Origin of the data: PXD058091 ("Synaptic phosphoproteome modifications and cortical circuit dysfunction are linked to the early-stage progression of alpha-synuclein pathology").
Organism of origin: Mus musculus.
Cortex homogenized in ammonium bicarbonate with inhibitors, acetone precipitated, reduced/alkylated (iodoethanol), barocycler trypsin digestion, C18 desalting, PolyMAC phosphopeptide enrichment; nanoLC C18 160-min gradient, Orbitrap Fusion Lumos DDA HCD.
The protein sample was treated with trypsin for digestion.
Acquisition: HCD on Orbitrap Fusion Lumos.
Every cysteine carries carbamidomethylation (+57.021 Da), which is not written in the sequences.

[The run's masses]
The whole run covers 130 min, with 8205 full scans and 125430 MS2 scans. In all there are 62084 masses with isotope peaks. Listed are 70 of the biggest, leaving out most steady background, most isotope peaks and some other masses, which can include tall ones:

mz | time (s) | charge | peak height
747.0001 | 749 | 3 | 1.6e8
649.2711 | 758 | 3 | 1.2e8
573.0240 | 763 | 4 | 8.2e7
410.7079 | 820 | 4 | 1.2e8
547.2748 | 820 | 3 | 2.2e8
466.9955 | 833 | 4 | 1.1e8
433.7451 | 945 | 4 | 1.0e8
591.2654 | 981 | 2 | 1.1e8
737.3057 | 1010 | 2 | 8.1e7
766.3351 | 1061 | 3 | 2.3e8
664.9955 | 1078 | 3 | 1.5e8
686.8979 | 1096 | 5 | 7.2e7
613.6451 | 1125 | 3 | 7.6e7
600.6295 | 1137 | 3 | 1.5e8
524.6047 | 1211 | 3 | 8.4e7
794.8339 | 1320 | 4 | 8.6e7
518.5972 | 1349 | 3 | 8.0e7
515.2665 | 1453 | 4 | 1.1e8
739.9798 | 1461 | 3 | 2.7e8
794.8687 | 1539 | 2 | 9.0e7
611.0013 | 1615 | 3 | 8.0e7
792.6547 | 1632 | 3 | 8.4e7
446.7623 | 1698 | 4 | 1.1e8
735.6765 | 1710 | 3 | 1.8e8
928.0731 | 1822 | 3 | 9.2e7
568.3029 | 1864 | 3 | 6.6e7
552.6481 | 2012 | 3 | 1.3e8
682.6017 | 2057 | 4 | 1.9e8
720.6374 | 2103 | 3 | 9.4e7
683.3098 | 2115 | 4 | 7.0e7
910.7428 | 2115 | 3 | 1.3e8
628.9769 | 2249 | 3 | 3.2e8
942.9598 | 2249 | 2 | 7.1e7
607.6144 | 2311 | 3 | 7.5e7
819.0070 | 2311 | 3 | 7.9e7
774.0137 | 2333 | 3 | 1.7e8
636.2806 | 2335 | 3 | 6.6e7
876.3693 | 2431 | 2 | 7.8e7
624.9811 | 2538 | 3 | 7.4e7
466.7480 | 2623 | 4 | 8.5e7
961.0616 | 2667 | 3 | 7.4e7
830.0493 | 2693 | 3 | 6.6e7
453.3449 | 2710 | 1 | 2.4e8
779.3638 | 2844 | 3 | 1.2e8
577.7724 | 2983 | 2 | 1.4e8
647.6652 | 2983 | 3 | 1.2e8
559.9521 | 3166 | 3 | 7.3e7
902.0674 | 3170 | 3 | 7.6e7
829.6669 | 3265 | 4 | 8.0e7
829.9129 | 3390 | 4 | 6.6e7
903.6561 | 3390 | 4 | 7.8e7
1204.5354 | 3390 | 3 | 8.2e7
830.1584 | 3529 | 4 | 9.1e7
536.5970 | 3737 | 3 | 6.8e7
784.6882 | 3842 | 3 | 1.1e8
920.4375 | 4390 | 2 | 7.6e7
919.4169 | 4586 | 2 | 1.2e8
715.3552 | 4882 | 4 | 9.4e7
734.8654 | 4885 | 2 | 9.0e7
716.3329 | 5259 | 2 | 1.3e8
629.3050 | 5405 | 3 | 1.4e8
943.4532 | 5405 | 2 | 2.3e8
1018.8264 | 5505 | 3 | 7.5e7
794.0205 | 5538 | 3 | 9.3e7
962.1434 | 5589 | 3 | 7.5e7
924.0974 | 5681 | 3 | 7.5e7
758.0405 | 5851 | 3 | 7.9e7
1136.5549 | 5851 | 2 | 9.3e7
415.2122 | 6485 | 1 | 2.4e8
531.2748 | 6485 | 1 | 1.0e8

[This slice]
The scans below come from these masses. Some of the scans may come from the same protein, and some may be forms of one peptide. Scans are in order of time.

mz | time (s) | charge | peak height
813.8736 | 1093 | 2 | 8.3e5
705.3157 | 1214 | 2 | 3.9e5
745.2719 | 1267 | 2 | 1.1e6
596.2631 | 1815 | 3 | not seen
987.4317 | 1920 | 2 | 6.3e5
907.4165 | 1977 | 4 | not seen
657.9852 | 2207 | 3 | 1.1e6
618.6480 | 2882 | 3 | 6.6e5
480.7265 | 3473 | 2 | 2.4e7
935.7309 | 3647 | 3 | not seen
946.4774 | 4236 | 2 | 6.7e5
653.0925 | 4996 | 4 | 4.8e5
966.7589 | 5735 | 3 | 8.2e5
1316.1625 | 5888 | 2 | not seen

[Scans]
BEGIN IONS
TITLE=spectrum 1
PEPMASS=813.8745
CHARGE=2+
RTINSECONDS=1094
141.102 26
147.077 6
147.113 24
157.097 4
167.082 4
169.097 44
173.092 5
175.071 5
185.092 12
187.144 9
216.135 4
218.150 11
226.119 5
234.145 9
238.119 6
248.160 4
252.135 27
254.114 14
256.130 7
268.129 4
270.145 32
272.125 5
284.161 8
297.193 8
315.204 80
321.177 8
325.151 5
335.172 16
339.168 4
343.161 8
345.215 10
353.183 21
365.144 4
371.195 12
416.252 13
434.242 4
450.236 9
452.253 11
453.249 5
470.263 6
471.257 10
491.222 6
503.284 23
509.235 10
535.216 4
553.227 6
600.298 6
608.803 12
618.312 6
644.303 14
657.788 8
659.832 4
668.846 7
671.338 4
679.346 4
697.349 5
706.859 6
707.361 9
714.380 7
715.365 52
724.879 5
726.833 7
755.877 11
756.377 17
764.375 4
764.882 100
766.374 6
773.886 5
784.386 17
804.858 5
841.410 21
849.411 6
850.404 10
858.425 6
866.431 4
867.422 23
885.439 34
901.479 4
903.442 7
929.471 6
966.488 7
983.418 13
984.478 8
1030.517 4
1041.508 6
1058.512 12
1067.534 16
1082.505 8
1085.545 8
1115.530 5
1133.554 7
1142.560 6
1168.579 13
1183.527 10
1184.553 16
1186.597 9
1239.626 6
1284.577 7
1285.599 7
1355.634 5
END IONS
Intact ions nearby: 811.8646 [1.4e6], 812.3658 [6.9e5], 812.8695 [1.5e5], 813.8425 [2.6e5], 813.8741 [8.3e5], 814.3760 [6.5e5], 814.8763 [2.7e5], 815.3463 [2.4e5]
Possible identities:
1. RSPSTDITAEGS(ph)PTK (0.95)
Peak identities: 147.113 = y1 +K | 248.160 = y2 +T | 345.215 = y3 +P | 644.303 = b6 | 858.425 = b8 +IT | 929.471 = b9 +A | 1058.512 = b10 +E | 1115.530 = b11 +G | 471.257 = y5-H3PO4 | 600.298 = y6-H3PO4 | 671.338 = y7-H3PO4 | 841.410 = b8-NH3 | 1184.553 = b12-H3PO4 | 901.479 = a9 | 1030.517 = a10 | 764.882 = precursor-H3PO4++ | 804.858 = precursor-H2O++ | 254.114 = int(SPS-H2O) | 272.125 = int(SPS)

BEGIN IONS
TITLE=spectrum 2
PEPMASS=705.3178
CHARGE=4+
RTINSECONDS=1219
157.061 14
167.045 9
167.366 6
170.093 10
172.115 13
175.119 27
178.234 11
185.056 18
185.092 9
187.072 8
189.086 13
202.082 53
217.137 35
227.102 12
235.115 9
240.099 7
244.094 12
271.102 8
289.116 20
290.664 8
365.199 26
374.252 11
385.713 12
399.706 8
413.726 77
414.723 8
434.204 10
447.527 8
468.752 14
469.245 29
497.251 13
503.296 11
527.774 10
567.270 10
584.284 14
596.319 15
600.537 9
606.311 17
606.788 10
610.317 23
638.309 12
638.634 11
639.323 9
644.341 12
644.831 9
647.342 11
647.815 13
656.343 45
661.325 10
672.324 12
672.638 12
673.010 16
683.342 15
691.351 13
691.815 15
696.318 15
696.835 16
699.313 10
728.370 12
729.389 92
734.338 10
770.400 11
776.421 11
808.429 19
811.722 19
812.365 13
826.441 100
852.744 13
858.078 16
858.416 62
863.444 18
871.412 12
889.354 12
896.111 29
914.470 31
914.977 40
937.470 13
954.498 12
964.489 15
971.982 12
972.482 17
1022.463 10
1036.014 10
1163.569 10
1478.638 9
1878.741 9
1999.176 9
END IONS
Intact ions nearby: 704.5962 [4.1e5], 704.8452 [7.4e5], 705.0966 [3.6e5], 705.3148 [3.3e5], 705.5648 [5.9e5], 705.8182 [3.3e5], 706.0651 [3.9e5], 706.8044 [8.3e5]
Possible identities:
1. SNSPENRVPTQQS(ph)EDDQPPEEAKR (0.85)
Peak identities: 175.119 = y1 +R | 374.252 = y3 +AK | 503.296 = y4 +E | 729.389 = y6 +PE | 365.199 = y6++ | 826.441 = y7 +P | 413.726 = y7++ | 954.498 = y8 +Q | 202.082 = b2 +SN | 289.116 = b3 +S | 808.429 = y7-H2O | 937.470 = y8-NH3 | 468.752 = y8-H2O++ | 469.245 = y8-NH3++ | 691.815 = y12-H3PO4++ | 185.056 = b2-NH3 | 271.102 = b3-H2O | 434.204 = b8-NH3++ | 497.251 = int(PENR) | 596.319 = int(PENRV)

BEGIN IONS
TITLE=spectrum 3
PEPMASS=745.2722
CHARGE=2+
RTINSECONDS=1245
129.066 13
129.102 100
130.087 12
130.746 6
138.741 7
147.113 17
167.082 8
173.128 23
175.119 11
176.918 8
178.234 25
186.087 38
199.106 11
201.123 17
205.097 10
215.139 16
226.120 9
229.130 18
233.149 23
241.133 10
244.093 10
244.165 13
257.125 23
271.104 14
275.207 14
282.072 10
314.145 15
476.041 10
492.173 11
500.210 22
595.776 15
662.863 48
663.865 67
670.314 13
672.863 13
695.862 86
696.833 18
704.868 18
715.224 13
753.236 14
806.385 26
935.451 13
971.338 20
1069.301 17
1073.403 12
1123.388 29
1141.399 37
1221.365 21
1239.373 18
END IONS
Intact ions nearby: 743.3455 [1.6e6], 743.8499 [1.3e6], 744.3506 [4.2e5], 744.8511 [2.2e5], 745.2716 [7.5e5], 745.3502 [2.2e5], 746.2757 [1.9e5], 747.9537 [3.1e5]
Possible identities:
1. AGGAGGEGS(ph)DDDTSLT (0.80)
2. AGGAGGEGSDDDTS(ph)LT (0.05)
Peak identities (top candidate): 233.149 = y2 +LT | 129.066 = b2 +AG | 186.087 = b3 +G | 257.125 = b4 +A | 314.145 = b5 +G | 500.210 = b7 +GE | 1069.301 = b12 | 215.139 = y2-H2O | 971.338 = b12-H3PO4 | 1239.373 = b14-H2O | 229.130 = a4 | 244.093 = int(GGE)

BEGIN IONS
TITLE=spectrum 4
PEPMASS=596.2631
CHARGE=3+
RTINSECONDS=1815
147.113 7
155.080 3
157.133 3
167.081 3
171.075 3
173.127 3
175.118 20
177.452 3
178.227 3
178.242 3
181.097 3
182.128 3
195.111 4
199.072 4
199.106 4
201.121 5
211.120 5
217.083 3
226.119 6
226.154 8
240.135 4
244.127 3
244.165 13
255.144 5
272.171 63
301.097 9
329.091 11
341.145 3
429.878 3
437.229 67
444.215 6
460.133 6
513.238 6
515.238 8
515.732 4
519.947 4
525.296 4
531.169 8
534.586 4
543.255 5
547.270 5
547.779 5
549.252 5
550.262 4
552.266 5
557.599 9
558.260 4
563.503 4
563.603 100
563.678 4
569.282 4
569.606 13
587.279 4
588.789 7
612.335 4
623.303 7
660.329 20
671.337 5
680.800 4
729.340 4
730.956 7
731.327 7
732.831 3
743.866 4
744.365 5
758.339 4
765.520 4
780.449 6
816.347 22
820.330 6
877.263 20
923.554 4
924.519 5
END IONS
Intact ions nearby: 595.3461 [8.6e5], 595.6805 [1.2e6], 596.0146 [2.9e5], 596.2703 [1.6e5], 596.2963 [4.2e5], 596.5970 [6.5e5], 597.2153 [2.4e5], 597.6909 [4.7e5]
Possible identities:
1. ARTDS(ph)TSDGRPAWMR (0.90)
Peak identities: 175.118 = y1 +R | 660.329 = y5 | 437.229 = y7++ +GR | 588.789 = y10++ +TSD | 444.215 = b4 | 623.303 = y11-H3PO4++ | 680.800 = y12-H3PO4++ | 731.327 = y13-H3PO4++ | 211.120 = b2-NH3 | 513.238 = b5-H3PO4 | 816.347 = b8-H3PO4 | 515.238 = b10-H3PO4++ | 563.603 = precursor-H3PO4+++ | 199.072 = int(TD-H2O) | 217.083 = int(TD)

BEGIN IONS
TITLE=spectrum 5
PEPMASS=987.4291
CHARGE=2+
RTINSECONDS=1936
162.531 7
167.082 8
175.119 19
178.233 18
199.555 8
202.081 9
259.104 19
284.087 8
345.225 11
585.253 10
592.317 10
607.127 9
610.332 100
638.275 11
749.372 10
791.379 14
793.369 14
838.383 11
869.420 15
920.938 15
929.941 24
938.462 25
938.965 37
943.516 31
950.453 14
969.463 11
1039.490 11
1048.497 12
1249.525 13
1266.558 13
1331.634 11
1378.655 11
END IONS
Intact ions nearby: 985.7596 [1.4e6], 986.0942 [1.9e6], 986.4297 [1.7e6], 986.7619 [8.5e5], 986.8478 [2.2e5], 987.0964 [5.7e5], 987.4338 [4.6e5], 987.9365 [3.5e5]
Possible identities:
1. NSGLGSPSHLCSS(ph)PPGPSR (0.85)
Peak identities: 175.119 = y1 +R | 610.332 = y6 | 202.081 = b2 +NS | 259.104 = b3 +G | 592.317 = y6-H2O | 1039.490 = y10-H3PO4 | 1266.558 = b13-H3PO4

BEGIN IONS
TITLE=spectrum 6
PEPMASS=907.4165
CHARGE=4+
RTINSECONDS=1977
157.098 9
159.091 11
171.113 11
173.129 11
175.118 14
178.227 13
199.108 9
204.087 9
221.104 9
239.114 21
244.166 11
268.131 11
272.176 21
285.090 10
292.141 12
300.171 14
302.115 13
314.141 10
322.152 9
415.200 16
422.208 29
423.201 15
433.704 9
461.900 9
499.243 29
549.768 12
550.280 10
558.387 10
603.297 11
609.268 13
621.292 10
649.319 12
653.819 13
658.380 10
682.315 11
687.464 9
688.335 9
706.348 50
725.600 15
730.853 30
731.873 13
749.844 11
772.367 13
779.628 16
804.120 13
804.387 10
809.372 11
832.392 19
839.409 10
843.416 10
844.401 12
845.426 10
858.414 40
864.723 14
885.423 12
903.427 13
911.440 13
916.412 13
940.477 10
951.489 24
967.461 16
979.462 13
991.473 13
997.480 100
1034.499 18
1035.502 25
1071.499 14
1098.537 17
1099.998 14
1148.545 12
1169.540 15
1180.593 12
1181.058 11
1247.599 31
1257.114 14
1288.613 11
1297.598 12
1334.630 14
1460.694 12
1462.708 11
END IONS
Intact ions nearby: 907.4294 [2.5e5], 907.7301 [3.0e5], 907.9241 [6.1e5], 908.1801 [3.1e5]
Possible identities:
1. IWDPTPSHTPAGAATPGRGDT(ph)PGHATPGHGGATSSAR (0.75)
2. IWDPTPSHTPAGAAT(ph)PGRGDTPGHATPGHGGATSSAR (0.10)
Peak identities (top candidate): 175.118 = y1 +R | 649.319 = y7 | 706.348 = y8 +G | 843.416 = y9 +H | 422.208 = y9++ | 997.480 = y11 +PG | 499.243 = y11++ | 1098.537 = y12 +T | 549.768 = y12++ | 653.819 = y14++ +HA | 682.315 = y15++ +G | 1460.694 = y16 +P | 730.853 = y16++ | 832.392 = y27+++ | 864.723 = y28+++ +P | 1071.499 = y34+++ | 300.171 = b2 +IW | 415.200 = b3 +D | 1035.502 = b9 | 688.335 = y8-H2O | 979.462 = y11-H2O | 1288.613 = y14-H2O | 772.367 = y17-H3PO4++ | 1247.599 = y28-H3PO4++ | 272.176 = a2 | 171.113 = int(PT-CO) | 199.108 = int(PT) | 221.104 = int(HT-H2O) | 239.114 = int(HT) | 292.141 = int(PGH) | 302.115 = int(WD) | 322.152 = int(PSH) | 423.201 = int(TPSH) | 159.091 = immonium W

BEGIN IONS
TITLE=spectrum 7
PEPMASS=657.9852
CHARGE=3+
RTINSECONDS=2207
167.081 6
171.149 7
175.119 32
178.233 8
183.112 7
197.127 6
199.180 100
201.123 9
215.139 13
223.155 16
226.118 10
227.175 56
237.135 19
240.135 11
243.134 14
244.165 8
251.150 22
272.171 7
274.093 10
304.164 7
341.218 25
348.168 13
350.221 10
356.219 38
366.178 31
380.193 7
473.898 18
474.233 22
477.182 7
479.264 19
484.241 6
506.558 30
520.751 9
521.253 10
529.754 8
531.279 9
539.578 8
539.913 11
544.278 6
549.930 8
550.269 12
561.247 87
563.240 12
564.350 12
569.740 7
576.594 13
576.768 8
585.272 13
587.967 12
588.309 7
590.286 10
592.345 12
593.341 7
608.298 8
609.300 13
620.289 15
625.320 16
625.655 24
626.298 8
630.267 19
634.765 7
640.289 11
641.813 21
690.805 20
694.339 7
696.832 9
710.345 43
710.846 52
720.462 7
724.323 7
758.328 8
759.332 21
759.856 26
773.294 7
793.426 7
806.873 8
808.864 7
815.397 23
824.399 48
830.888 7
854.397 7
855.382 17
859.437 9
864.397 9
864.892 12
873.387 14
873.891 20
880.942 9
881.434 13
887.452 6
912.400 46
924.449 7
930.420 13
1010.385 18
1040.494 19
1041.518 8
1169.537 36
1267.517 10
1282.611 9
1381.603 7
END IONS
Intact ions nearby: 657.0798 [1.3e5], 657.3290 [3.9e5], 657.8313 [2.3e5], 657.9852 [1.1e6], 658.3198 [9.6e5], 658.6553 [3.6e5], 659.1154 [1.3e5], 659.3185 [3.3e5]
Possible identities:
1. IIEVHIEKGPQS(ph)PCER (0.99)
Peak identities: 175.119 = y1 +R | 304.164 = y2 +E | 561.247 = y4 +PC | 477.182 = y7++ +PQS(ph) | 1010.385 = y8 +G | 569.740 = y9++ +K | 1267.517 = y10 +E | 690.805 = y11++ +I | 759.332 = y12++ +H | 808.864 = y13++ +V | 539.578 = y13+++ | 873.387 = y14++ +E | 620.289 = y15+++ +I | 227.175 = b2 +II | 356.219 = b3 +E | 592.345 = b5 +VH | 630.267 = y5-H3PO4 | 758.328 = y6-H3PO4 | 855.382 = y7-H3PO4 | 912.400 = y8-H3PO4 | 1040.494 = y9-H3PO4 | 520.751 = y9-H3PO4++ | 1169.537 = y10-H3PO4 | 585.272 = y10-H3PO4++ | 1282.611 = y11-H3PO4 | 641.813 = y11-H3PO4++ | 710.345 = y12-H3PO4++ | 824.399 = y14-H3PO4++ | 880.942 = y15-H3PO4++ | 199.180 = a2 | 564.350 = a5 | 625.320 = precursor-H3PO4+++ | 215.139 = int(IE-CO) | 223.155 = int(HI-CO) | 226.118 = int(PQ) | 237.135 = int(VH) | 243.134 = int(IE) | 251.150 = int(HI) | 348.168 = int(EVH-H2O) | 350.221 = int(VHI) | 366.178 = int(EVH) | 380.193 = int(HIE) | 479.264 = int(IEVH) | 521.253 = y9-H3PO4++ M+1 | 539.913 = y13+++ M+1 | 625.655 = precursor-H3PO4+++ M+1 | 710.846 = y12-H3PO4++ M+1 | 873.891 = y14++ M+1

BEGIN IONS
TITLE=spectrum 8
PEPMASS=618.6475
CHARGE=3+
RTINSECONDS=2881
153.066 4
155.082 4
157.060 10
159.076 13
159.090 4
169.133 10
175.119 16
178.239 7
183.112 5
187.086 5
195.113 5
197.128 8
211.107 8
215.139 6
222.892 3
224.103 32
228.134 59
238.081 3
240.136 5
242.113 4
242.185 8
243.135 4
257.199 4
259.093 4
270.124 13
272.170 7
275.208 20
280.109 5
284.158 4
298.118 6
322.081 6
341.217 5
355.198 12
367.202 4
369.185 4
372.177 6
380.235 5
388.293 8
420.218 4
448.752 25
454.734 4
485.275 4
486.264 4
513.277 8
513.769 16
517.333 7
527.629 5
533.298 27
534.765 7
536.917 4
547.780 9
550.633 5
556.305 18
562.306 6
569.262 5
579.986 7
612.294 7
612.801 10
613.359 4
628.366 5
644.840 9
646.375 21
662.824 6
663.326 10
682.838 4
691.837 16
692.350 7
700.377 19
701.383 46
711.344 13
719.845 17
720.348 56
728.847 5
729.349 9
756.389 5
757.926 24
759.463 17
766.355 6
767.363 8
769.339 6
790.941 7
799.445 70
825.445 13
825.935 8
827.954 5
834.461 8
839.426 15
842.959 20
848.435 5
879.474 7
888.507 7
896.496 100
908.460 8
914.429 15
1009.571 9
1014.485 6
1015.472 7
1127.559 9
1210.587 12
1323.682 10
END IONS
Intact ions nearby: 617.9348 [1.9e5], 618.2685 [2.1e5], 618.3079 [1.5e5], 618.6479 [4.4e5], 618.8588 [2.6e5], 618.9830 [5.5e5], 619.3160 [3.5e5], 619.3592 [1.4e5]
Possible identities:
1. AST(ph)LLRDEELEEIKK (0.99)
Peak identities: 275.208 = y2 +KK | 388.293 = y3 +I | 517.333 = y4 +E | 646.375 = y5 +E | 759.463 = y6 +L | 380.235 = y6++ | 888.507 = y7 +E | 644.840 = y10++ +RDE | 701.383 = y11++ +L | 757.926 = y12++ +L | 848.435 = y13++ +T(ph) | 159.076 = b2 +AS | 257.199 = y2-H2O | 628.366 = y5-H2O | 799.445 = y13-H3PO4++ | 839.426 = y13-H2O++ | 842.959 = y14-H3PO4++ | 242.113 = b3-H3PO4 | 322.081 = b3-H2O | 355.198 = b4-H3PO4 | 372.177 = int(EEL)

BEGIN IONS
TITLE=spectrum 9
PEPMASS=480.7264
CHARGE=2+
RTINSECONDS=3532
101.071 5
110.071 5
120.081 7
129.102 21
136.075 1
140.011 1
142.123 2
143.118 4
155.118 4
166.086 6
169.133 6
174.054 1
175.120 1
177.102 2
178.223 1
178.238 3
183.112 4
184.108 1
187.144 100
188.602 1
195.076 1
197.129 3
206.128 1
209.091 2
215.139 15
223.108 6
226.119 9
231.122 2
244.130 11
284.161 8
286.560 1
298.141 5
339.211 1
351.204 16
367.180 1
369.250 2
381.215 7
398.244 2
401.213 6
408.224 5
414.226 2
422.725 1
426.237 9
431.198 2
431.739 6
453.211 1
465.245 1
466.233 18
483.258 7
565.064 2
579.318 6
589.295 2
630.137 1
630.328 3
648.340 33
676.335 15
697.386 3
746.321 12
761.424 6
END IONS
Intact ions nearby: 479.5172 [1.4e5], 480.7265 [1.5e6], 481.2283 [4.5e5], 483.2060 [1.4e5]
Possible identities:
1. TLS(ph)IDKGF (0.99)
Peak identities: 166.086 = y1 +F | 223.108 = y2 +G | 351.204 = y3 +K | 466.233 = y4 +D | 579.318 = y5 +I | 746.321 = y6 +S(ph) | 215.139 = b2 +TL | 648.340 = y6-H3PO4 | 761.424 = y7-H3PO4 | 381.215 = y7-H3PO4++ | 197.129 = b2-H2O | 284.161 = b3-H3PO4 | 697.386 = b7-H3PO4 | 187.144 = a2 | 431.739 = precursor-H3PO4++ | 244.130 = int(DK) | 120.081 = immonium F

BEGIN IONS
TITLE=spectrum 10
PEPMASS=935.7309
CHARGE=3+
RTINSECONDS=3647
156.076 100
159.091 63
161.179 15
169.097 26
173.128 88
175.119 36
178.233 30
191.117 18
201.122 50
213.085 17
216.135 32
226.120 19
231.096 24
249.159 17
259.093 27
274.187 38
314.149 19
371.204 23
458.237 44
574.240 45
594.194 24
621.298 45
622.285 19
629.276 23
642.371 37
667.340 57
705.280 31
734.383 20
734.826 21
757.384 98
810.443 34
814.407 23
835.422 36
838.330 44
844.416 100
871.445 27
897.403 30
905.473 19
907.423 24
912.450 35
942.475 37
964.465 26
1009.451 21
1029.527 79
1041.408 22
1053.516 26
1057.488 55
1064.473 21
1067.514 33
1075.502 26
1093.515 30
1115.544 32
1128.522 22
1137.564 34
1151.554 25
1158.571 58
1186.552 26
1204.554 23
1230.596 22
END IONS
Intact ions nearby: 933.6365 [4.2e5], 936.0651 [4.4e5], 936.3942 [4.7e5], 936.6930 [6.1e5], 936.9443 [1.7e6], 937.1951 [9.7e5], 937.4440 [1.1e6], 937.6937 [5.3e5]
Possible identities:
1. SLLSHEFQDET(ph)DTEEETLYSSKH (0.55)
2. SLLSHEFQDETDT(ph)EEETLYSSKH (0.40)
Peak identities (top candidate): 156.076 = y1 +H | 371.204 = y3 +SK | 458.237 = y4 +S | 621.298 = y5 +Y | 734.383 = y6 +L | 835.422 = y7 +T | 964.465 = y8 +E | 1093.515 = y9 +E | 201.122 = b2 +SL | 667.340 = b6 | 814.407 = b7 +F | 942.475 = b8 +Q | 1057.488 = b9 +D | 1186.552 = b10 +E | 1075.502 = y9-H2O | 1204.554 = y10-H2O | 173.128 = a2

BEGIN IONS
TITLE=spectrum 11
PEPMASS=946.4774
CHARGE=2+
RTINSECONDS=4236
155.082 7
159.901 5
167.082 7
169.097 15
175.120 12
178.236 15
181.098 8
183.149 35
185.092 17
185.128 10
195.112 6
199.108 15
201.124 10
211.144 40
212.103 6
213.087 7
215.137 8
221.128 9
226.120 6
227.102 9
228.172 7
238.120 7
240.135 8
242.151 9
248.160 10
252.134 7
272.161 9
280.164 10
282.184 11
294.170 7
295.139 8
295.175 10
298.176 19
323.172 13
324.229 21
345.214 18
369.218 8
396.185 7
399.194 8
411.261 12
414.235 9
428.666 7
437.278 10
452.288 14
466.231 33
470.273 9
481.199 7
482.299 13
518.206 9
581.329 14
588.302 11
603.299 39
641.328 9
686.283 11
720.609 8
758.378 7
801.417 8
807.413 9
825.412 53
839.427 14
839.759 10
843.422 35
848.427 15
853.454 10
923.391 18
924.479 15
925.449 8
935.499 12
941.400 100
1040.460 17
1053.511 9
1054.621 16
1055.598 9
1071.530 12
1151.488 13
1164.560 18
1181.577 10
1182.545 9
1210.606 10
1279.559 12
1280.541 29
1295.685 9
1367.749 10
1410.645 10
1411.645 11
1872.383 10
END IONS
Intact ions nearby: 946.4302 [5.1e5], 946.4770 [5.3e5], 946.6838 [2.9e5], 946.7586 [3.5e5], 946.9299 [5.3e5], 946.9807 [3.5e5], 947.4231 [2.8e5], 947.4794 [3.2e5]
Possible identities:
1. ALSPLLQEVPSASSS(ph)PTK (0.90)
Peak identities: 248.160 = y2 +TK | 345.214 = y3 +P | 686.283 = y6 +SSS(ph) | 941.400 = y9 +PSA | 1040.460 = y10 +V | 1410.645 = y13 +LQE | 185.128 = b2 +AL | 272.161 = b3 +S | 369.218 = b4 +P | 482.299 = b5 +L | 414.235 = y4-H3PO4 | 588.302 = y6-H3PO4 | 843.422 = y9-H3PO4 | 923.391 = y9-H2O | 1071.530 = y11-H3PO4 | 1151.488 = y11-H2O | 1279.559 = y12-H2O | 1280.541 = y12-NH3 | 280.164 = int(LSP-H2O) | 298.176 = int(LSP) | 324.229 = int(PLL) | 411.261 = int(LSPL) | 452.288 = int(PLLQ) | 581.329 = int(PLLQE) | 1411.645 = y13 M+1

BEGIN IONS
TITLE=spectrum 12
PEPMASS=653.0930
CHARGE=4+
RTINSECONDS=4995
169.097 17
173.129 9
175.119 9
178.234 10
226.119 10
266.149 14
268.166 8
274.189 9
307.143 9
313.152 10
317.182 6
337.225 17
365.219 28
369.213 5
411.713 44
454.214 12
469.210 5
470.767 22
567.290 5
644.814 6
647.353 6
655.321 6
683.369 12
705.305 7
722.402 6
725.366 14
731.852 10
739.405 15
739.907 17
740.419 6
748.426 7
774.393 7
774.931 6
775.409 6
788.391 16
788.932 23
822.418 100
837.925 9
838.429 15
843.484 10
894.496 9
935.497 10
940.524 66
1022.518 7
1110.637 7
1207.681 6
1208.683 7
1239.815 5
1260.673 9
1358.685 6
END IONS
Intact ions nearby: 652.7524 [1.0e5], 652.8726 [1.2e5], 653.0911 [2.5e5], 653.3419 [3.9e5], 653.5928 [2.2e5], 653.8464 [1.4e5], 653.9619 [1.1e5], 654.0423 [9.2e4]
Possible identities:
1. STKPSLS(ph)PGKPQSSLVIPASLFCK (0.65)
2. STKPS(ph)LSPGKPQSSLVIPASLFCK (0.15)
Peak identities (top candidate): 307.143 = y2 +CK | 454.214 = y3 +F | 567.290 = y4 +L | 725.366 = y6 +AS | 822.418 = y7 +P | 411.713 = y7++ | 935.497 = y8 +I | 317.182 = b3 +STK | 644.814 = b12++ | 731.852 = b14++ +SS | 788.391 = b15++ +L | 837.925 = b16++ +V | 683.369 = b7-H3PO4 | 739.405 = b15-H3PO4++ | 788.932 = b16-H3PO4++ | 169.097 = int(PA) | 226.119 = int(PQ) | 313.152 = int(PQS) | 369.213 = int(IPAS) | 739.907 = b15-H3PO4++ M+1 | 838.429 = b16++ M+1

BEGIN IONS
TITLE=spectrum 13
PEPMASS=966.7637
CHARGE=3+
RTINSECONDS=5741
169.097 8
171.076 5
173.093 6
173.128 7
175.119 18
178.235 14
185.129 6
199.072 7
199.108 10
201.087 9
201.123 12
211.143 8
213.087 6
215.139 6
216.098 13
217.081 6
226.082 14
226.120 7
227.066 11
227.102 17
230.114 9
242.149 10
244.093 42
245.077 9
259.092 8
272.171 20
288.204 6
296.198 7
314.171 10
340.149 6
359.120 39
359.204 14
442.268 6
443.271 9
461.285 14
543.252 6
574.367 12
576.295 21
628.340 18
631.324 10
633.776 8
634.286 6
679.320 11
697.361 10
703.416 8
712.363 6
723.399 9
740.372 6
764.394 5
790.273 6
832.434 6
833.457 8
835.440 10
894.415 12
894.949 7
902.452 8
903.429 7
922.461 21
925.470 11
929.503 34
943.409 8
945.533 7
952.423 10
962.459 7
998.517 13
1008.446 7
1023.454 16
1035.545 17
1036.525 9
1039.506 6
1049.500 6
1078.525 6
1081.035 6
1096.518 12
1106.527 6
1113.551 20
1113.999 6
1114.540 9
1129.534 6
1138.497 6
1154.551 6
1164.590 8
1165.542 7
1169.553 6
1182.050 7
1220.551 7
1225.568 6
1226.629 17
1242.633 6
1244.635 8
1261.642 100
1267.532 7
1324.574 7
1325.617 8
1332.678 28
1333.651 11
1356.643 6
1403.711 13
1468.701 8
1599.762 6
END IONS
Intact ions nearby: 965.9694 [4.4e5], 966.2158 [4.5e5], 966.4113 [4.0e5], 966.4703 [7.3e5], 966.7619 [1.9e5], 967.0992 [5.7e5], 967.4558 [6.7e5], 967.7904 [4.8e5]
Possible identities:
1. NEDLAELLN(deam)GMDEELDS(ph)PEELGTKR (0.90)
Peak identities: 175.119 = y1 +R | 461.285 = y4 +GTK | 574.367 = y5 +L | 703.416 = y6 +E | 929.503 = y8 +PE | 1096.518 = y9 +S(ph) | 943.409 = y16++ | 1113.999 = y19++ +LLN(deam) | 244.093 = b2 +NE | 359.120 = b3 +D | 543.252 = b5 +LA | 443.271 = y4-H2O | 998.517 = y9-H3PO4 | 1113.551 = y10-H3PO4 | 1226.629 = y11-H3PO4 | 1599.762 = y14-H3PO4 | 894.415 = y16-H3PO4++ | 1008.446 = y18-H3PO4++ | 1129.534 = y20-H3PO4++ | 226.082 = b2-H2O | 227.066 = b2-NH3 | 216.098 = a2 | 314.171 = int(LAE)

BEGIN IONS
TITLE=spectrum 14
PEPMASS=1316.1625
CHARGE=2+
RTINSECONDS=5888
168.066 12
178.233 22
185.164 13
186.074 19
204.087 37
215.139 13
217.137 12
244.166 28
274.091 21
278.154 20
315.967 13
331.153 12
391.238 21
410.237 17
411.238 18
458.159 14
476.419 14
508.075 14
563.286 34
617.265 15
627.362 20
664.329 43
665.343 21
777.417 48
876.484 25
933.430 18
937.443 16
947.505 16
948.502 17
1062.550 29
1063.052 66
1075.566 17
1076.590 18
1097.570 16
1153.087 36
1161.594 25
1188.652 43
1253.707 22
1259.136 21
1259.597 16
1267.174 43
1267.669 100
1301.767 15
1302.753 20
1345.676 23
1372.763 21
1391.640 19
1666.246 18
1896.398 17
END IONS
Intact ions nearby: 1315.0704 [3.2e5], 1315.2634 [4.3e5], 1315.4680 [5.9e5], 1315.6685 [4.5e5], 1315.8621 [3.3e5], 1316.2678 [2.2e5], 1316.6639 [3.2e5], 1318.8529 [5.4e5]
Possible identities:
1. VLQS(ph)PVSSEDHAILQAVLTGDLMK (0.95)
Peak identities: 278.154 = y2 +MK | 391.238 = y3 +L | 563.286 = y5 +GD | 664.329 = y6 +T | 777.417 = y7 +L | 876.484 = y8 +V | 947.505 = y9 +A | 1075.566 = y10 +Q | 1188.652 = y11 +L | 1301.767 = y12 +I | 1372.763 = y13 +A | 1062.550 = y20++ | 410.237 = b4-H3PO4 | 1345.676 = b13-H3PO4 | 185.164 = a2 | 1267.174 = precursor-H3PO4++ | 948.502 = y9 M+1 | 1063.052 = y20++ M+1 | 1267.669 = precursor-H3PO4++ M+1

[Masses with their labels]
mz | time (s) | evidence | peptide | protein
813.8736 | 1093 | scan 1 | RSPSTDITAEGS(ph)PTK | Kcnq5
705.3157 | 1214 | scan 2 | SNSPENRVPTQQS(ph)EDDQPPEEAKR | Ank3
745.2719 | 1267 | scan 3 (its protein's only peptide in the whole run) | AGGAGGEGS(ph)DDDTSLT (site uncertain) | Stard10 (rests on one peptide)
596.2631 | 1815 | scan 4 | ARTDS(ph)TSDGRPAWMR | Dync1h1
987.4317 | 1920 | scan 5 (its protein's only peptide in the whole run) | NSGLGSPSHLCSS(ph)PPGPSR | Unk (rests on one peptide)
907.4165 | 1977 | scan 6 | IWDPTPSHTPAGAATPGRGDT(ph)PGHATPGHGGATSSAR (site uncertain) | Sf3b1
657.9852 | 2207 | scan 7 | IIEVHIEKGPQS(ph)PCER | a variant or close relative of Ank3
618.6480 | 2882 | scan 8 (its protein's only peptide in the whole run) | AST(ph)LLRDEELEEIKK | Chp1 (rests on one peptide)
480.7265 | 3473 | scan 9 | TLS(ph)IDKGF | Pfkl
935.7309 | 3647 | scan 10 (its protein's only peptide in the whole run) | SLLSHEFQDET(ph)DTEEETLYSSKH (site uncertain) | Cpd (rests on one peptide)
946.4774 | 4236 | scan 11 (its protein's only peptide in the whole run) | ALSPLLQEVPSASSS(ph)PTK | Pcdh17 (rests on one peptide)
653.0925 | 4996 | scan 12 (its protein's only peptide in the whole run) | STKPSLS(ph)PGKPQSSLVIPASLFCK (site uncertain) | Gucy1a1 (rests on one peptide)
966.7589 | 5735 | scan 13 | NEDLAELLN(deam)GMDEELDS(ph)PEELGTKR | Ank3
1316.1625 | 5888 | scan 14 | VLQS(ph)PVSSEDHAILQAVLTGDLMK | Dgki

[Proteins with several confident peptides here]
- Scans 2, 7 and 13: 3 peptides of 480-kDa ankyrinG (Ank3, W6PPR4) or of its close relatives.